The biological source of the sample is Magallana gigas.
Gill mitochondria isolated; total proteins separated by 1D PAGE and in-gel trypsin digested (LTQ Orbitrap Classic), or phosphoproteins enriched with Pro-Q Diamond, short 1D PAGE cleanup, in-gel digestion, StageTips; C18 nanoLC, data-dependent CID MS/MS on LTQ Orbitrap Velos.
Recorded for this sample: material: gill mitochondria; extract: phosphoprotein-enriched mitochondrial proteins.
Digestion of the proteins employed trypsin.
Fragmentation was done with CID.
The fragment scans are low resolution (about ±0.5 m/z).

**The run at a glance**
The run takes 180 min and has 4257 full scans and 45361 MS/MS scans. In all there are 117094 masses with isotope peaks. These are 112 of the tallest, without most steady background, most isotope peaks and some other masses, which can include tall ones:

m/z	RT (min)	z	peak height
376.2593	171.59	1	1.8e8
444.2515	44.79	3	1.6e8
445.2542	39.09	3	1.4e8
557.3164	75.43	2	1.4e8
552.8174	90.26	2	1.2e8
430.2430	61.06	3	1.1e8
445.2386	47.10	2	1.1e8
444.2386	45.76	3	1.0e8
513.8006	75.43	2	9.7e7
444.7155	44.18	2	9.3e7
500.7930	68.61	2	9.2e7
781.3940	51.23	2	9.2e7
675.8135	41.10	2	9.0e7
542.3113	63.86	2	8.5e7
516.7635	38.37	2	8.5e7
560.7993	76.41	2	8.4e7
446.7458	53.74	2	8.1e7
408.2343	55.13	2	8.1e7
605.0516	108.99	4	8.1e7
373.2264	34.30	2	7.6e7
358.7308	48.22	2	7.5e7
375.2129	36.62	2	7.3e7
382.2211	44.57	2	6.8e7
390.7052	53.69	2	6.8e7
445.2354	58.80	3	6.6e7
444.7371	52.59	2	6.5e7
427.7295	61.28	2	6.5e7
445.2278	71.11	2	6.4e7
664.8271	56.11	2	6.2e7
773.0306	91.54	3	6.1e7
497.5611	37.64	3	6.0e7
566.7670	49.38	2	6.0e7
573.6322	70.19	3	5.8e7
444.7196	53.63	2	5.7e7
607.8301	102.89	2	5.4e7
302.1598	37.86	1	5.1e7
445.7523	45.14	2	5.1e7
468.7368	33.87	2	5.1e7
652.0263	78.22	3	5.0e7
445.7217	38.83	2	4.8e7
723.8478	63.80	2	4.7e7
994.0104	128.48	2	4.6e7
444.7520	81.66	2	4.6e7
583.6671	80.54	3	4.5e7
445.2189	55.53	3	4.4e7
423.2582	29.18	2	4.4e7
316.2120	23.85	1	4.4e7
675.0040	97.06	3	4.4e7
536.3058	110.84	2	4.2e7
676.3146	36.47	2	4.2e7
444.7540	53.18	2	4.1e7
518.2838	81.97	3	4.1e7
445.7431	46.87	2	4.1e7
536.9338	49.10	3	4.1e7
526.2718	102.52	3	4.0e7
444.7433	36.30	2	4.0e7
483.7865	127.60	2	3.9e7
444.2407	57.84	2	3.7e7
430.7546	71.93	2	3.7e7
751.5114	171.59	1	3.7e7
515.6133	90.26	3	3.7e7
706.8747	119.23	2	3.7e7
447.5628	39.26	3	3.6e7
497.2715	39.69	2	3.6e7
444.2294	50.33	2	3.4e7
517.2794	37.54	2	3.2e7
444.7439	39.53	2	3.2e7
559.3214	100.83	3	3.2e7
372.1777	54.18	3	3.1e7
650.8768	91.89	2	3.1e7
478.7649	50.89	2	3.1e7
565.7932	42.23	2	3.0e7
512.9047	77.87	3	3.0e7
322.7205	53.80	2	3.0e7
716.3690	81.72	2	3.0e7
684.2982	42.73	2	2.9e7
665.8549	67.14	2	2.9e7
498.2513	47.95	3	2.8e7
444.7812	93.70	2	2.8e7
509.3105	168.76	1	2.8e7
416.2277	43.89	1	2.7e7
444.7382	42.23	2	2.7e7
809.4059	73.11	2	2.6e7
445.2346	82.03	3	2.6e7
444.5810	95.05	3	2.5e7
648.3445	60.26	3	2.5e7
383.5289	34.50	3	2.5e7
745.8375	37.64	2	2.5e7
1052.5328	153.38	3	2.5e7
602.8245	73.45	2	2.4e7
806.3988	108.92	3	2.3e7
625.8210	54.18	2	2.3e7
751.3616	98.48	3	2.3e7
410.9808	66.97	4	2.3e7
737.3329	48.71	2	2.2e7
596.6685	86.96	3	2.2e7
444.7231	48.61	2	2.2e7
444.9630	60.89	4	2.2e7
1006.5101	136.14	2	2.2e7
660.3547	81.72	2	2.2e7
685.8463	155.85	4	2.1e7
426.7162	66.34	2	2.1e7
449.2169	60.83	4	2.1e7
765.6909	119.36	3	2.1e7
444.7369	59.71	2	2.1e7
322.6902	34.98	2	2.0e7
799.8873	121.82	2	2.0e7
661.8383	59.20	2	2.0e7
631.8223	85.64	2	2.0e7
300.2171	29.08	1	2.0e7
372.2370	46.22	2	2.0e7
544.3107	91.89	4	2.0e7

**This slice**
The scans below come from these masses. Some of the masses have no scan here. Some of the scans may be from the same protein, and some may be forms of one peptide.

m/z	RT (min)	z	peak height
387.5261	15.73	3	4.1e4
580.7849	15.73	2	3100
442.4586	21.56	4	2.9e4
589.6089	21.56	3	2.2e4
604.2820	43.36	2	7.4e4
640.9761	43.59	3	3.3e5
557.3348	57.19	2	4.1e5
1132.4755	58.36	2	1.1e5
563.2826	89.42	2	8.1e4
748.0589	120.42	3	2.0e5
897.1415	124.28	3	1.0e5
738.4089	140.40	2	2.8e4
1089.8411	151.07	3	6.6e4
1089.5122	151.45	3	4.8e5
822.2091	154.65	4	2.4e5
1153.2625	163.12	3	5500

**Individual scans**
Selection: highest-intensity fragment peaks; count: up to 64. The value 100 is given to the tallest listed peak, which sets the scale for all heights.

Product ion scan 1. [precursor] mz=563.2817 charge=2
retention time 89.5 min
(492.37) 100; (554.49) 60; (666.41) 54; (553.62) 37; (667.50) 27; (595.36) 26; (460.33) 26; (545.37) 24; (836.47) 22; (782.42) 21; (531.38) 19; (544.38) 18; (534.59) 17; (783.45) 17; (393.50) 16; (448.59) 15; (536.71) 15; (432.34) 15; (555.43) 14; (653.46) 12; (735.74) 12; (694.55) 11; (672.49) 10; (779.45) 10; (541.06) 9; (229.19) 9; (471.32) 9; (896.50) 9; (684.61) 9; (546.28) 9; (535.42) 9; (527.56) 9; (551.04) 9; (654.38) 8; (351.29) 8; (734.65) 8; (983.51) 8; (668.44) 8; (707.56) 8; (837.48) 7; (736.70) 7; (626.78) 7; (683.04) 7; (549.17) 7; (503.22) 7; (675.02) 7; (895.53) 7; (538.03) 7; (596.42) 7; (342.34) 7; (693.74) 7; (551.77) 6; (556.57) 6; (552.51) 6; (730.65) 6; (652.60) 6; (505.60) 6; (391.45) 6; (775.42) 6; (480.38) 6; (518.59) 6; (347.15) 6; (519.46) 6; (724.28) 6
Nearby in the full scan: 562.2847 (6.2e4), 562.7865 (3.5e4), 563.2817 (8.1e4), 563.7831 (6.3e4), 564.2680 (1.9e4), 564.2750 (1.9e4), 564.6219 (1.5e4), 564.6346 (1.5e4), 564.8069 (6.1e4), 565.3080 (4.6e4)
Fragment assignments: y9^2 (492.37) | p-18^2 (554.49) | y6 (666.41) | y6 13C (667.50) | y5 (595.36) | b5 (460.33) | y8 (836.47) | b6 (531.38) | a5 (432.34) | y7 (779.45) | y3 (351.29) | y9 (983.51) | y8 13C (837.48) | y5 13C (596.42) | b8 (775.42) | y4 (480.38) | b4 (347.15)
Proposed sequence: AAFGLAN[Deamidated]EGFK
Probability correct: 98%
Protein: Succinate dehydrogenase [ubiquinone] flavoprotein subunit, mitochondrial (A0A8W8N2K5, Magallana gigas)

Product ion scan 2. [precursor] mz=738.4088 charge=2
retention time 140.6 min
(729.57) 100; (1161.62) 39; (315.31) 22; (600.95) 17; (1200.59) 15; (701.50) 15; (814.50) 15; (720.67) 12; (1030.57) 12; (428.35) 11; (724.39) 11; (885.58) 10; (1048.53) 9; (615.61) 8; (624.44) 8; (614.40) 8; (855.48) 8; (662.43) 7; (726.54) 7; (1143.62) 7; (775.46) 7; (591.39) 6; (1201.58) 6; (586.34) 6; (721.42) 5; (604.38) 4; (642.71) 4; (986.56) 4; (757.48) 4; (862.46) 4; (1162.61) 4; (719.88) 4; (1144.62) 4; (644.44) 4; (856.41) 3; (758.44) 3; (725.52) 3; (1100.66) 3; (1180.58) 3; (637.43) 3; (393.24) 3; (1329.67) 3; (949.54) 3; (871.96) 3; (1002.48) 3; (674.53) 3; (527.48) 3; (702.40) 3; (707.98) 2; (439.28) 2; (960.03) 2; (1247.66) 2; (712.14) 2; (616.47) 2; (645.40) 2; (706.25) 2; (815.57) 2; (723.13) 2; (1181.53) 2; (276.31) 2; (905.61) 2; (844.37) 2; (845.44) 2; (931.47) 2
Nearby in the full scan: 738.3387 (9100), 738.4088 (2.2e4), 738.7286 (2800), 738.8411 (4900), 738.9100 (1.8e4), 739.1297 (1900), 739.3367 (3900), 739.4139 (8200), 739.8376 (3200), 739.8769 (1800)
Fragment assignments: p-18^2 (729.57) | b11 (1161.62) | y3 (315.31) | y7 (701.50) | y8 (814.50) | b10-18 (1030.57) | y4 (428.35) | y9 (885.58) | b10 (1048.53) | y12-18^2 (615.61) | y12^2 (624.44) | y6 (614.40) | b6 (662.43) | b11-18 (1143.62) | b7 (775.46) | b5 (591.39) | y10 (986.56) | b7-18 (757.48) | b8 (862.46) | b11 13C (1162.61) | b6-18 (644.44) | y11 (1100.66) | b13 (1329.67) | b9 (949.54) | y5 (527.48) | y7 13C (702.40) | y12 (1247.66) | y8 13C (815.57) | b9-18 (931.47)
Proposed sequence: DIFNTAISSVLPAK
Probability correct: 99%
Protein: Glycerate kinase (CGI_10012878, K1PYH1, Magallana gigas)

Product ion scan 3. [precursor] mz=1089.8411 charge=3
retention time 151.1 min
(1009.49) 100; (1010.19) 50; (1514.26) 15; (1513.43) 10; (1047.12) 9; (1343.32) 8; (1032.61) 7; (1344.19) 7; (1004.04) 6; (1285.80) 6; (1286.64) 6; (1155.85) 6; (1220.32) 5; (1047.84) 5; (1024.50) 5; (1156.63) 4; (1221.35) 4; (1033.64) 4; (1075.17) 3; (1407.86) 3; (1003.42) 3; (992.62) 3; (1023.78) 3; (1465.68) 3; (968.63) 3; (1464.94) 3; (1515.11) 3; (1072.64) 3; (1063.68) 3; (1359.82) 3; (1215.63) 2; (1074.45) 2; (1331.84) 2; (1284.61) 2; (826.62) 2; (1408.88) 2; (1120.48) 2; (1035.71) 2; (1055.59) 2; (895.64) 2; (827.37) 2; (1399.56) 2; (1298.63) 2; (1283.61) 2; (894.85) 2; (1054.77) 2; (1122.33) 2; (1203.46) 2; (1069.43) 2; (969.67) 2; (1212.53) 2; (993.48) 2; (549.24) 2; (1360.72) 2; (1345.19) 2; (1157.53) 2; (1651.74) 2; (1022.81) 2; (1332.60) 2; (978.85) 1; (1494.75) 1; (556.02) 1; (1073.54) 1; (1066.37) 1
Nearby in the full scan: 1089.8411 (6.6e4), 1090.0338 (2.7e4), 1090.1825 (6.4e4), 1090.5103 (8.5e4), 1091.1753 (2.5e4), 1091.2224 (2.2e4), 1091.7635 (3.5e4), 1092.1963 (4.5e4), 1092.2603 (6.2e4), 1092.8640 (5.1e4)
Fragment assignments: y27^3 (1009.49) | y27^2 (1513.43) | y28^3 (1047.12) | y24^2 (1343.32) | y19^2 (1032.61) | y23^2 (1285.80) | y21^2 (1155.85) | y22^2 (1220.32) | y25^2 (1407.86) | y9 (992.62) | y18^2 (968.63) | y10 (1063.68) | b19^2 (1074.45) | y16^2 (826.62) | y9 13C (993.48)
Proposed sequence: AGLPN[Deamidated]EDMEFVQFHPTGIYGAGC[Carbamidomethyl]LITEGSR
Probability correct: 60%
Not ruled out: AGLPNEDMEFVQ[Deamidated]FHPTGIYGAGC[Carbamidomethyl]LITEGSR [25%]; AGLPNEDMEFVQFHPTGIYGAGC[Carbamidomethyl]LITEGSR isolated at M+1 [10%]
Protein: Succinate dehydrogenase [ubiquinone] flavoprotein subunit, mitochondrial (A0A8W8N2K5, Magallana gigas)

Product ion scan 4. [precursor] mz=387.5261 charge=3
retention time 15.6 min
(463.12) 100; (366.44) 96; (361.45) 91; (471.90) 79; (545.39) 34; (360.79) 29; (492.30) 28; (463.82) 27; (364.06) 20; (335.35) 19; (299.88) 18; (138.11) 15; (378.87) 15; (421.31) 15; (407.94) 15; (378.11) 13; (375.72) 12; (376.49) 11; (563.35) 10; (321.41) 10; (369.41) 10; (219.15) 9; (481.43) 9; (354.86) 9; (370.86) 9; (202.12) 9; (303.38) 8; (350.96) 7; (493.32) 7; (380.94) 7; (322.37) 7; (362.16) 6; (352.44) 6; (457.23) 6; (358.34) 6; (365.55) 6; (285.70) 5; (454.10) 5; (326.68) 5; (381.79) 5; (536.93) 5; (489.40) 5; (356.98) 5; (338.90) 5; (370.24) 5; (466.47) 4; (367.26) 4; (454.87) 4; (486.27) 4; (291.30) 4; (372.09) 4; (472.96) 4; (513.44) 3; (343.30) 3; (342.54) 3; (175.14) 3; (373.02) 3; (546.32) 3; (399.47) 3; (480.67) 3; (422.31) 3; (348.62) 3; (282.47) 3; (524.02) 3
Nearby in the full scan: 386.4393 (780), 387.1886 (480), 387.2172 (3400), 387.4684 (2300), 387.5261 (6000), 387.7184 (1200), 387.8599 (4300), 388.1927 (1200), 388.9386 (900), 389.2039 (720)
Fragment assignments: y8^2 (471.90) | y9^2 (545.39) | y4 (492.30) | y9^3 (364.06) | b6^2 (335.35) | b5^2 (299.88) | y3 (421.31) | y7^2 (407.94) | y5 (563.35) | b2 (219.15) | b7^2 (370.86) | y4 13C (493.32) | y1 (175.14) | y3 13C (422.31)
Proposed sequence: AM[Oxidation]QNHAAVFR
Probability correct: 99%
Protein: Succinate dehydrogenase [ubiquinone] flavoprotein subunit, mitochondrial (A0A8W8N2K5, Magallana gigas)

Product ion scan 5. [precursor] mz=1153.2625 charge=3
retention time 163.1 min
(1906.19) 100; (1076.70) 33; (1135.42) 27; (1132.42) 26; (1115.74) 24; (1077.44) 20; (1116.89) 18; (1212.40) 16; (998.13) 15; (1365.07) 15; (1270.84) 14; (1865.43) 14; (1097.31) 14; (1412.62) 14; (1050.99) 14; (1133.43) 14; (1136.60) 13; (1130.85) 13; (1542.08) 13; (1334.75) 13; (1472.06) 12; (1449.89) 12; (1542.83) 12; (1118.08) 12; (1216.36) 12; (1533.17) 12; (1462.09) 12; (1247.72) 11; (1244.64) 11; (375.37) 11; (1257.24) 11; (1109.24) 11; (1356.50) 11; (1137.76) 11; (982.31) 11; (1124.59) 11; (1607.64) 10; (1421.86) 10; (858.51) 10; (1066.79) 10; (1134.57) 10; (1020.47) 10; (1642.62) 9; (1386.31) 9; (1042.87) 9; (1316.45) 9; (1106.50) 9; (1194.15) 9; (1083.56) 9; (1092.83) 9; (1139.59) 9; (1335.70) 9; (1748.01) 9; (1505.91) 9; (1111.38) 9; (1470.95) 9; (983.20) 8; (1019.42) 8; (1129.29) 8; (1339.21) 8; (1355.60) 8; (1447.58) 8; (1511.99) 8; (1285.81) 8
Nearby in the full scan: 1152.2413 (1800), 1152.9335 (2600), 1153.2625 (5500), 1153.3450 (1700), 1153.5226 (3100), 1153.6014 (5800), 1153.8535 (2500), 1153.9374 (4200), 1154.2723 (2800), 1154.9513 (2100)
Fragment assignments: b24^2 (1365.07) | y3 (375.37) | y11-18 (1124.59) | b25^2 (1421.86) | b30^2 (1642.62) | b21^2 (1194.15) | b12-18 (1355.60)
Proposed sequence: GMIWNTDLVETLELQNLMVN[Deamidated]ALQTIVAAEAR
Probability correct: 25%
Not ruled out: GMIWN[Deamidated]TDLVETLELQNLMVNALQTIVAAEAR [15%]; GMIWNTDLVETLELQN[Deamidated]LMVNALQTIVAAEAR [5%]
The peaks do not settle the modification site.
Protein: a variant or close relative of Succinate dehydrogenase [ubiquinone] flavoprotein subunit, mitochondrial (A0A8W8N2K5, Magallana gigas), if the peptide is right

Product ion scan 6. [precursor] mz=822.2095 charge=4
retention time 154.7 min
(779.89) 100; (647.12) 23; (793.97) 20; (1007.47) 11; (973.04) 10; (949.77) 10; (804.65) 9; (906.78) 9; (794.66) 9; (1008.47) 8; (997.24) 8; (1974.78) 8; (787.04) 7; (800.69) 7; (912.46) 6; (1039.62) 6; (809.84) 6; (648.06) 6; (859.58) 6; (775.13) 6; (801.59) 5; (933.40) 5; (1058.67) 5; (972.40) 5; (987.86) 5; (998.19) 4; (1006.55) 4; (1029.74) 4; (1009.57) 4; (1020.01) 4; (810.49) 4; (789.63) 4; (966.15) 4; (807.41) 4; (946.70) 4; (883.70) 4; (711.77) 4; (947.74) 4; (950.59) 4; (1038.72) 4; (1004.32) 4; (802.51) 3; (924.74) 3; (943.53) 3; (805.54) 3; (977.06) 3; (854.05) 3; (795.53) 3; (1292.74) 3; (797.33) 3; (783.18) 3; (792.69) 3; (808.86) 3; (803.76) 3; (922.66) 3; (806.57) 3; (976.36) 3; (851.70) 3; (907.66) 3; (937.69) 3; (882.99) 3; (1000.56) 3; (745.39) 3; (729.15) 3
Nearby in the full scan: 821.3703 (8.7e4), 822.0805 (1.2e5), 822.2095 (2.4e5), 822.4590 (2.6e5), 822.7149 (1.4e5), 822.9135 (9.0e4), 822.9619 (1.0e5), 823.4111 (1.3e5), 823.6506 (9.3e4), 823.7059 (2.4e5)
Fragment assignments: y12^2 (647.12) | y18^2 (973.04) | y26^3 or y17-18^2 (906.78) | b24-18^3 (794.66) | b20^2 (997.24) | y12 (1292.74) | y16^2 (851.70)
Proposed sequence: IGPGDQAALDVMTADKAPLKPPIVTVLSLPEK isolated at M+1
Probability correct: 70%
Not ruled out: IGPGDQ[Deamidated]AALDVMTADKAPLKPPIVTVLSLPEK [20%]
Deamidation and a 13C precursor both add about 1 Da.
Protein: Neuroglian (A0A8W8LSE8, Magallana gigas)

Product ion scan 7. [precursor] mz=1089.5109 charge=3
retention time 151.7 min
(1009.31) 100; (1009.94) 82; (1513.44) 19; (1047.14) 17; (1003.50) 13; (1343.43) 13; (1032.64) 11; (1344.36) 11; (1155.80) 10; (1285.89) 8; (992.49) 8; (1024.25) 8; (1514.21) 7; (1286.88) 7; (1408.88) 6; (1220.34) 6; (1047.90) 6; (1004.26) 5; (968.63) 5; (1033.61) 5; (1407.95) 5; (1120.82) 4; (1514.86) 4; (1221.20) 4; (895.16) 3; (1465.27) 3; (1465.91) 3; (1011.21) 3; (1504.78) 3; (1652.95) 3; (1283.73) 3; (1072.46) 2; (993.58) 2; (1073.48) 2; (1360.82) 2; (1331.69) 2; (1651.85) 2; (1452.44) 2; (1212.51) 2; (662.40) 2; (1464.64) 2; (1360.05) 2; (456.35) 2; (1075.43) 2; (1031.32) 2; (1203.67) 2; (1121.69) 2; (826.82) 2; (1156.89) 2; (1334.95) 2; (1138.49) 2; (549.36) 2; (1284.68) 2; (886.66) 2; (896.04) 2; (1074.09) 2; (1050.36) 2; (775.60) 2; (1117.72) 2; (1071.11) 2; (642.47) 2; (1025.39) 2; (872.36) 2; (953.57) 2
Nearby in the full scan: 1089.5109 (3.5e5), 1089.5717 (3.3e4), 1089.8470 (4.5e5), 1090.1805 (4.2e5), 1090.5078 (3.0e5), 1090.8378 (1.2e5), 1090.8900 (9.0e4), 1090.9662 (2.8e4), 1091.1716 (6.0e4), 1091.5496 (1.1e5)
Fragment assignments: y27^3 (1009.31) | y27^2 (1513.44) | y28^3 (1047.14) | y27-18^3 or y27-17^3 (1003.50) | y24^2 (1343.43) | y19^2 (1032.64) | y21^2 (1155.80) | y23^2 (1285.89) | y9 (992.49) | y22^2 (1220.34) | y18^2 (968.63) | y25^2 (1407.95) | y17^2 (895.16) | y16 13C (1652.95) | y12 (1283.73) | y9 13C (993.58) | b12 (1331.69) | y16 (1651.85) | y6 (662.40) | y26^2 (1464.64) | b11 (1203.67) | y12 13C (1284.68)
Proposed sequence: AGLPNEDMEFVQFHPTGIYGAGC[Carbamidomethyl]LITEGSR
Probability correct: 99%
Protein: Succinate dehydrogenase [ubiquinone] flavoprotein subunit, mitochondrial (A0A8W8N2K5, Magallana gigas)

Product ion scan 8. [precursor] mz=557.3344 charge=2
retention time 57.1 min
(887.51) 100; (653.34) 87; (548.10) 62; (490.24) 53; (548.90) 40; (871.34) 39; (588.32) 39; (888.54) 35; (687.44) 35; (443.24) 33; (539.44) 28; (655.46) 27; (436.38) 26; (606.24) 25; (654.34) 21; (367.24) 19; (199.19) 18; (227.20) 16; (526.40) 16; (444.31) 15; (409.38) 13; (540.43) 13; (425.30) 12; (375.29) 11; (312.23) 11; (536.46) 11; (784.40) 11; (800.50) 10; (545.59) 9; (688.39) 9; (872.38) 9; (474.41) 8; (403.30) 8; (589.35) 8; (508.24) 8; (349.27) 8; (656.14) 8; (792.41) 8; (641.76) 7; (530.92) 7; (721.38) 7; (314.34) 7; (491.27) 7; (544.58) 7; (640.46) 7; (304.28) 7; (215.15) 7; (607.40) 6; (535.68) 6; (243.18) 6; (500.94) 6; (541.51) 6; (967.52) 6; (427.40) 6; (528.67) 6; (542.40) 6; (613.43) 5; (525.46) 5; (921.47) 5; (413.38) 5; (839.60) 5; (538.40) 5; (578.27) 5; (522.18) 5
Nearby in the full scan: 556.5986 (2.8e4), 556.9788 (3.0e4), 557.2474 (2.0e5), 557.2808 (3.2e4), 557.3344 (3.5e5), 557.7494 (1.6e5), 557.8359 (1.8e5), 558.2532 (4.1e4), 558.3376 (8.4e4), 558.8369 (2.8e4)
Fragment assignments: y8 (887.51) | p-18^2 (548.10) | y5 (588.32) | y8 13C (888.54) | y6 (687.44) | a2 (199.19) | b2 (227.20) | b5 (526.40) | b4-18 (409.38) | y7 (800.50) | y6 13C (688.39) | y4 (474.41) | y3 (403.30) | y5 13C (589.35) | b3 (314.34) | b6 (640.46) | y9^2 (500.94) | b9 (967.52) | b4 (427.40) | b8 (839.60)
Proposed sequence: LISLVNAQQK
Probability correct: 99%
Protein: Alpha-mannosidase (A0A8W8ILW0, Magallana gigas)

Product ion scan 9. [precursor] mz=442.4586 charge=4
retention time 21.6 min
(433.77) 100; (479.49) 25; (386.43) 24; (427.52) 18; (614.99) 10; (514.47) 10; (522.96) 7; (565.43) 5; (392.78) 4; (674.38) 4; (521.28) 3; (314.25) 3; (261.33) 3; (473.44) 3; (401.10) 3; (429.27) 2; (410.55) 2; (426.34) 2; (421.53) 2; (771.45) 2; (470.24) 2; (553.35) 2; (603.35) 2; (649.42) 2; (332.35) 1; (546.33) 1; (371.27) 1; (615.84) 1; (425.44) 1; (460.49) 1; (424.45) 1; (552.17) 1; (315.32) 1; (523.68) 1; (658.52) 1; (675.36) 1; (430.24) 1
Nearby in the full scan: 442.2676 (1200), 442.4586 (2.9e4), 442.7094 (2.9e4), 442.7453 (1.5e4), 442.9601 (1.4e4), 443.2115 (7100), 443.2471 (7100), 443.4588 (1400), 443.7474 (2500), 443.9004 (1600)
Fragment assignments: y14^3 (479.49) | y12^3 (427.52) | b12-18^2 (614.99) | b11-18^2 (565.43) | y7-17 (674.38) | y5 (521.28) | b3-18 (314.25) | y5^2 (261.33) | b5-18 (470.24) | y7-17 13C (675.36)
Proposed sequence: EAMGVAQHHDAVSGTEK
Probability correct: 98%
Protein: Alpha-mannosidase (A0A8W8ILW0, Magallana gigas)

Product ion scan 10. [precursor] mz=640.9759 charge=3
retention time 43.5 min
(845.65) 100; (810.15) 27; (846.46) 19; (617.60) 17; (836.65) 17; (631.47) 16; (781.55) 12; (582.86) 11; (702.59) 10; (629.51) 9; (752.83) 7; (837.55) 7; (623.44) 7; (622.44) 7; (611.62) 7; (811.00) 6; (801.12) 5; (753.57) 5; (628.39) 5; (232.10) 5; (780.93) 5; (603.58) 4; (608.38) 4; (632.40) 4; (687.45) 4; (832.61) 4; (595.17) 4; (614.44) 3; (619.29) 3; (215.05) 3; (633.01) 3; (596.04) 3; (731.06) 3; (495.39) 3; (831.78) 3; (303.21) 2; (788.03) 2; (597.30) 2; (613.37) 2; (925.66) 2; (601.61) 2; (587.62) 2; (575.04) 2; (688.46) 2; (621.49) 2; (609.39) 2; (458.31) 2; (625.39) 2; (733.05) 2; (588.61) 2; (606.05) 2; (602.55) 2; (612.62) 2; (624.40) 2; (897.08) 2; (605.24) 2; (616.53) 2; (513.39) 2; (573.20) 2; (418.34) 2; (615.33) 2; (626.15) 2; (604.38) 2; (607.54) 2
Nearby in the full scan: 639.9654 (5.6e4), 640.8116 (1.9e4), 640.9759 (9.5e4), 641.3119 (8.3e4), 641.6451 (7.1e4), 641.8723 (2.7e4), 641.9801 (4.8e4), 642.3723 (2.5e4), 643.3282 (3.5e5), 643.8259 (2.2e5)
Fragment assignments: y16^2 (845.65) | y15^2 (810.15) | y17^3 or b11^2 (617.60) | y16-18^2 (836.65) | b6 (631.47) | y13^2 (702.59) | b2 (232.10) | b6 13C (632.40) | y7 (687.45) | y9^2 (495.39) | b3 (303.21) | b6-18 (613.37) | y17^2 (925.66) | y7 13C (688.46)
Proposed sequence: AC[Carbamidomethyl]ANTITAEC[Propionamide]KPGDTIGK
Probability correct: 75%
Protein: Succinate dehydrogenase [ubiquinone] flavoprotein subunit, mitochondrial (A0A8W8N2K5, Magallana gigas), if the peptide is right

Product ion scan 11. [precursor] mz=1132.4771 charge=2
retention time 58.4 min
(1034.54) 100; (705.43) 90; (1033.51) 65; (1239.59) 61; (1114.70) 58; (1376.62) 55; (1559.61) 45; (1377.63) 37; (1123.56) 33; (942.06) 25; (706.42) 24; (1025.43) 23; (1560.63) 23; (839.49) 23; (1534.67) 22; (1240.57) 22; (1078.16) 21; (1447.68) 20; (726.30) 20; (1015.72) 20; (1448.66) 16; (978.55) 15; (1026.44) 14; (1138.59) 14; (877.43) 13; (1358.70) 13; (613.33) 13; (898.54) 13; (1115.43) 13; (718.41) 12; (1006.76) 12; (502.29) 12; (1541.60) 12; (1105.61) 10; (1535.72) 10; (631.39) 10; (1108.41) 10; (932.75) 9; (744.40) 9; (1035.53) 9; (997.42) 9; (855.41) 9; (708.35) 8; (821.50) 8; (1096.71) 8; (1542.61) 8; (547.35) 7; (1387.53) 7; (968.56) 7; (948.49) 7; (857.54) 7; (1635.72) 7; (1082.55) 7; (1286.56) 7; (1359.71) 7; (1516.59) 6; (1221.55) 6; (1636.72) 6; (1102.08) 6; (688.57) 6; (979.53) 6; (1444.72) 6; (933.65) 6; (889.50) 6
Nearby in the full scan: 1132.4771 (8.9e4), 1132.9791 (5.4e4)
Fragment assignments: y7 (705.43) | y12 (1239.59) | y13 (1376.62) | b14 (1559.61) | y13 13C (1377.63) | p-18^2 (1123.56) | y18^2 (942.06) | y7 13C (706.42) | b9 (1025.43) | b14 13C (1560.63) | y15 (1534.67) | y12 13C (1240.57) | y14 (1447.68) | y19^2 (1015.72) | y14 13C (1448.66) | y10 (978.55) | b9 13C (1026.44) | y11 (1138.59) | y9 (877.43) | y13-18 (1358.70) | y17^2 (898.54) | b14-18 (1541.60) | y15 13C (1535.72) | y6-17 (631.39) | b10-18 (1108.41) | a9 (997.42) | b14-18 13C (1542.61) | y5 (547.35) | b12 (1387.53) | y16 (1635.72) | b11 (1286.56) | y13-18 13C (1359.71) | y15-18 (1516.59) | y12-18 (1221.55) | y16 13C (1636.72) | y10 13C (979.53) | b13 (1444.72) | y17-18^2 (889.50)
Proposed sequence: AYFSC[Carbamidomethyl]TSAHTC[Carbamidomethyl]TGDGTAMVAR
Probability correct: 99%
Protein: Succinate dehydrogenase [ubiquinone] flavoprotein subunit, mitochondrial (A0A8W8N2K5, Magallana gigas)

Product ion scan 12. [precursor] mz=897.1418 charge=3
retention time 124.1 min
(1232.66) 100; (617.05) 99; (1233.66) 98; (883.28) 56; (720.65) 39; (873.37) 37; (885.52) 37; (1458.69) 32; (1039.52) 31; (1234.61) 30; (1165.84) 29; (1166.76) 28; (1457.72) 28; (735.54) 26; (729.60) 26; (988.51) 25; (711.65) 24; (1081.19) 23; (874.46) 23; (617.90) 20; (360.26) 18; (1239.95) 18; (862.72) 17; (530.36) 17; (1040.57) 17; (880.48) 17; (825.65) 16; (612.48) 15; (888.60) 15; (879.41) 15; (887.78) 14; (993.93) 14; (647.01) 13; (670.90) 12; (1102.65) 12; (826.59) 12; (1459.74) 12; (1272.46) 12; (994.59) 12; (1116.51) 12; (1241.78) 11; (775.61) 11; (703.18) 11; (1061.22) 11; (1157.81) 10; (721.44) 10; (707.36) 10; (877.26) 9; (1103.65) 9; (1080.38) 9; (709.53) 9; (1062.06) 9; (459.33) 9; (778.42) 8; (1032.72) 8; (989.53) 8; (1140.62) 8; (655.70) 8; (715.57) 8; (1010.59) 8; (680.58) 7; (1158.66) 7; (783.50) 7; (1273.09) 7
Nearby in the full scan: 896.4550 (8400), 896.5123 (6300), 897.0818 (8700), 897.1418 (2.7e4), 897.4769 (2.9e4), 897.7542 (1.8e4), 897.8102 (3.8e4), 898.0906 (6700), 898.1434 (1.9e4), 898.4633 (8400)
Fragment assignments: y11 (1232.66) | y11^2 (617.05) | y11 13C (1233.66) | y8 (873.37) | b14 13C (1458.69) | b10 (1039.52) | b22^2 (1165.84) | b14 (1457.72) | b14^2 (729.60) | y9 (988.51) | y8 13C (874.46) | y3 (360.26) | y5 (530.36) | b10 13C (1040.57) | b24^2 (1272.46) | b21^2 (1116.51) | b12 (1241.78) | y14^2 (775.61) | y20^2 (1061.22) | b20^2 (1080.38) | y4 (459.33) | y9 13C (989.53) | b11 (1140.62) | b13-18^2 (655.70)
Proposed sequence: LLQVDKGDAVTTSEPFDPFVAVNVK
Probability correct: 90%
Protein: Protein kinase C (A0A8W8M3B1, Magallana gigas)

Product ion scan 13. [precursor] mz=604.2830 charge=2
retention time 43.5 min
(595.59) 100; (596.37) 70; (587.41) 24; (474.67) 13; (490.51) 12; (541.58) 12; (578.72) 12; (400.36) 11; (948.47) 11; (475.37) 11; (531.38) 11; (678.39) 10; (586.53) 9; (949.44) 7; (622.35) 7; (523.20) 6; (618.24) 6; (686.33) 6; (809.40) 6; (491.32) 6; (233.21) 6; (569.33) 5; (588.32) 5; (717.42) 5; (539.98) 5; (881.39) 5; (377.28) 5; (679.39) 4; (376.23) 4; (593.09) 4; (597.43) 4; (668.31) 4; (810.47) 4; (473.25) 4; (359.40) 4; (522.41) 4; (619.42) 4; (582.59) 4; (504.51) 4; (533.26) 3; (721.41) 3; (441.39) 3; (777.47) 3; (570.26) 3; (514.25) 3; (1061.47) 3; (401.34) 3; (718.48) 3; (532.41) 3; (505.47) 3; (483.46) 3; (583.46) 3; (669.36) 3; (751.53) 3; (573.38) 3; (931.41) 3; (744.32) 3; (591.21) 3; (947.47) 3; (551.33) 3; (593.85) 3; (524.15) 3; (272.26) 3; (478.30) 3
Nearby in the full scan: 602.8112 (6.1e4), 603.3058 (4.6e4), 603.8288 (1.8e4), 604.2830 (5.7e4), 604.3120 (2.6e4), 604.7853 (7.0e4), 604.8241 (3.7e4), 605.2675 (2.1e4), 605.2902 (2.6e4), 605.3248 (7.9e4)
Fragment assignments: p-18^2 (595.59) | y8^2 (474.67) | y4 (490.51) | a2 (233.21) | y6 (717.42) | y3 (377.28) | b3 (376.23) | y8 (947.47) | y2-18 (272.26)
Proposed sequence: EMDDVKLSDR
Probability correct: 99%
Protein: Succinate dehydrogenase [ubiquinone] flavoprotein subunit, mitochondrial (A0A8W8N2K5, Magallana gigas)

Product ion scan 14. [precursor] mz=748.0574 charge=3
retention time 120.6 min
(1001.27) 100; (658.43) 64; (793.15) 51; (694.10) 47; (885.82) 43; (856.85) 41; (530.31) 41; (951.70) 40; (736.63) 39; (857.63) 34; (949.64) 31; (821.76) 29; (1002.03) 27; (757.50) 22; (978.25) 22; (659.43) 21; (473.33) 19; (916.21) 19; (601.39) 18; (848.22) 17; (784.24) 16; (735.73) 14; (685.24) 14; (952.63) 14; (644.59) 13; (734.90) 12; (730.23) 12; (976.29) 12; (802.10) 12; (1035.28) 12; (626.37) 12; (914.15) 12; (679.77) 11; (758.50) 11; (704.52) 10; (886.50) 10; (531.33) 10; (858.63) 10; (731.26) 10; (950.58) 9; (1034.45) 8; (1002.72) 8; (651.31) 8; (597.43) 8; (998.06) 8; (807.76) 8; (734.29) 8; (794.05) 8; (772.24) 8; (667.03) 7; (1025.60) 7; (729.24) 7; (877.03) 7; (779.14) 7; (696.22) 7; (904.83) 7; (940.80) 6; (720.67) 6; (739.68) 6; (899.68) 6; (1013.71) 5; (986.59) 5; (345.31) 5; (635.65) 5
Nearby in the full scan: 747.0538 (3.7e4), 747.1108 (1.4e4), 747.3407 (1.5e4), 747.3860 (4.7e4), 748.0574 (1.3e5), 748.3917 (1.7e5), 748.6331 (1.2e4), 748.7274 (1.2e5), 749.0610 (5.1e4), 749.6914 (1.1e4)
Fragment assignments: y8 (658.43) | b14^2 (793.15) | b12^2 (694.10) | b17^2 (885.82) | b16^2 (856.85) | y6 (530.31) | b19^2 (949.64) | y17^2 or b15^2 (821.76) | y9 (757.50) | b20^2 (978.25) | y8 13C (659.43) | y5 (473.33) | y7 or b5 (601.39) | b16-18^2 (848.22) | b11^2 (644.59) | y20^2 (976.29) | b18^2 (914.15) | y9 13C (758.50) | y6 13C (531.33) | b21^2 (1034.45) | b21-18^2 (1025.60) | y3 (345.31)
Proposed sequence: QYPVIDHTFDAVVVGAGGAGLR
Probability correct: 99%
Protein: Succinate dehydrogenase [ubiquinone] flavoprotein subunit, mitochondrial (A0A8W8N2K5, Magallana gigas)

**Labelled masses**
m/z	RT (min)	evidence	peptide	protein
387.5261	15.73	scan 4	AM[Oxidation]QNHAAVFR	Succinate dehydrogenase [ubiquinone] flavoprotein subunit, mitochondrial (A0A8W8N2K5)
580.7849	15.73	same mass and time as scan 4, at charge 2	AM[Oxidation]QNHAAVFR	Succinate dehydrogenase [ubiquinone] flavoprotein subunit, mitochondrial (A0A8W8N2K5)
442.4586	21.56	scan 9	EAMGVAQHHDAVSGTEK	Alpha-mannosidase (A0A8W8ILW0)
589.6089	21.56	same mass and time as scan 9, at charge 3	EAMGVAQHHDAVSGTEK	Alpha-mannosidase (A0A8W8ILW0)
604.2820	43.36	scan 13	EMDDVKLSDR	Succinate dehydrogenase [ubiquinone] flavoprotein subunit, mitochondrial (A0A8W8N2K5)
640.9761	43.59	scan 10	AC[Carbamidomethyl]ANTITAEC[Propionamide]KPGDTIGK (uncertain)	Succinate dehydrogenase [ubiquinone] flavoprotein subunit, mitochondrial (A0A8W8N2K5), if the peptide is right
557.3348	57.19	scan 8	LISLVNAQQK	Alpha-mannosidase (A0A8W8ILW0)
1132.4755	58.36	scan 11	AYFSC[Carbamidomethyl]TSAHTC[Carbamidomethyl]TGDGTAMVAR	Succinate dehydrogenase [ubiquinone] flavoprotein subunit, mitochondrial (A0A8W8N2K5)
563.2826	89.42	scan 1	AAFGLAN[Deamidated]EGFK	Succinate dehydrogenase [ubiquinone] flavoprotein subunit, mitochondrial (A0A8W8N2K5)
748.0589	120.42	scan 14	QYPVIDHTFDAVVVGAGGAGLR	Succinate dehydrogenase [ubiquinone] flavoprotein subunit, mitochondrial (A0A8W8N2K5)
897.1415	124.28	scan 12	LLQVDKGDAVTTSEPFDPFVAVNVK	Protein kinase C (A0A8W8M3B1)
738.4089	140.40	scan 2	DIFNTAISSVLPAK	Glycerate kinase (K1PYH1)
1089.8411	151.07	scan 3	AGLPN[Deamidated]EDMEFVQFHPTGIYGAGC[Carbamidomethyl]LITEGSR (modification uncertain)	Succinate dehydrogenase [ubiquinone] flavoprotein subunit, mitochondrial (A0A8W8N2K5)
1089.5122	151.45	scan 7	AGLPNEDMEFVQFHPTGIYGAGC[Carbamidomethyl]LITEGSR	Succinate dehydrogenase [ubiquinone] flavoprotein subunit, mitochondrial (A0A8W8N2K5)
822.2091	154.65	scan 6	IGPGDQAALDVMTADKAPLKPPIVTVLSLPEK isolated at M+1 (uncertain)	Neuroglian (A0A8W8LSE8)
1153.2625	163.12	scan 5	GMIWNTDLVETLELQNLMVN[Deamidated]ALQTIVAAEAR (only a guess)	a variant or close relative of Succinate dehydrogenase [ubiquinone] flavoprotein subunit, mitochondrial (A0A8W8N2K5), if the peptide is right

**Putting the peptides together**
- Scans 1, 3, 4, 7, 11, 13 and 14: 6 peptides of Succinate dehydrogenase [ubiquinone] flavoprotein subunit, mitochondrial (A0A8W8N2K5, Magallana gigas). These scans cover residues 56-88, 264-314, 520-529 and 547-556 of its 664 residues. Scans 5 and 10 may belong here too.
- Scans 8 and 9: 2 peptides of Alpha-mannosidase (A0A8W8ILW0, Magallana gigas). These scans cover residues 318-327 and 419-435 of its 1011 residues.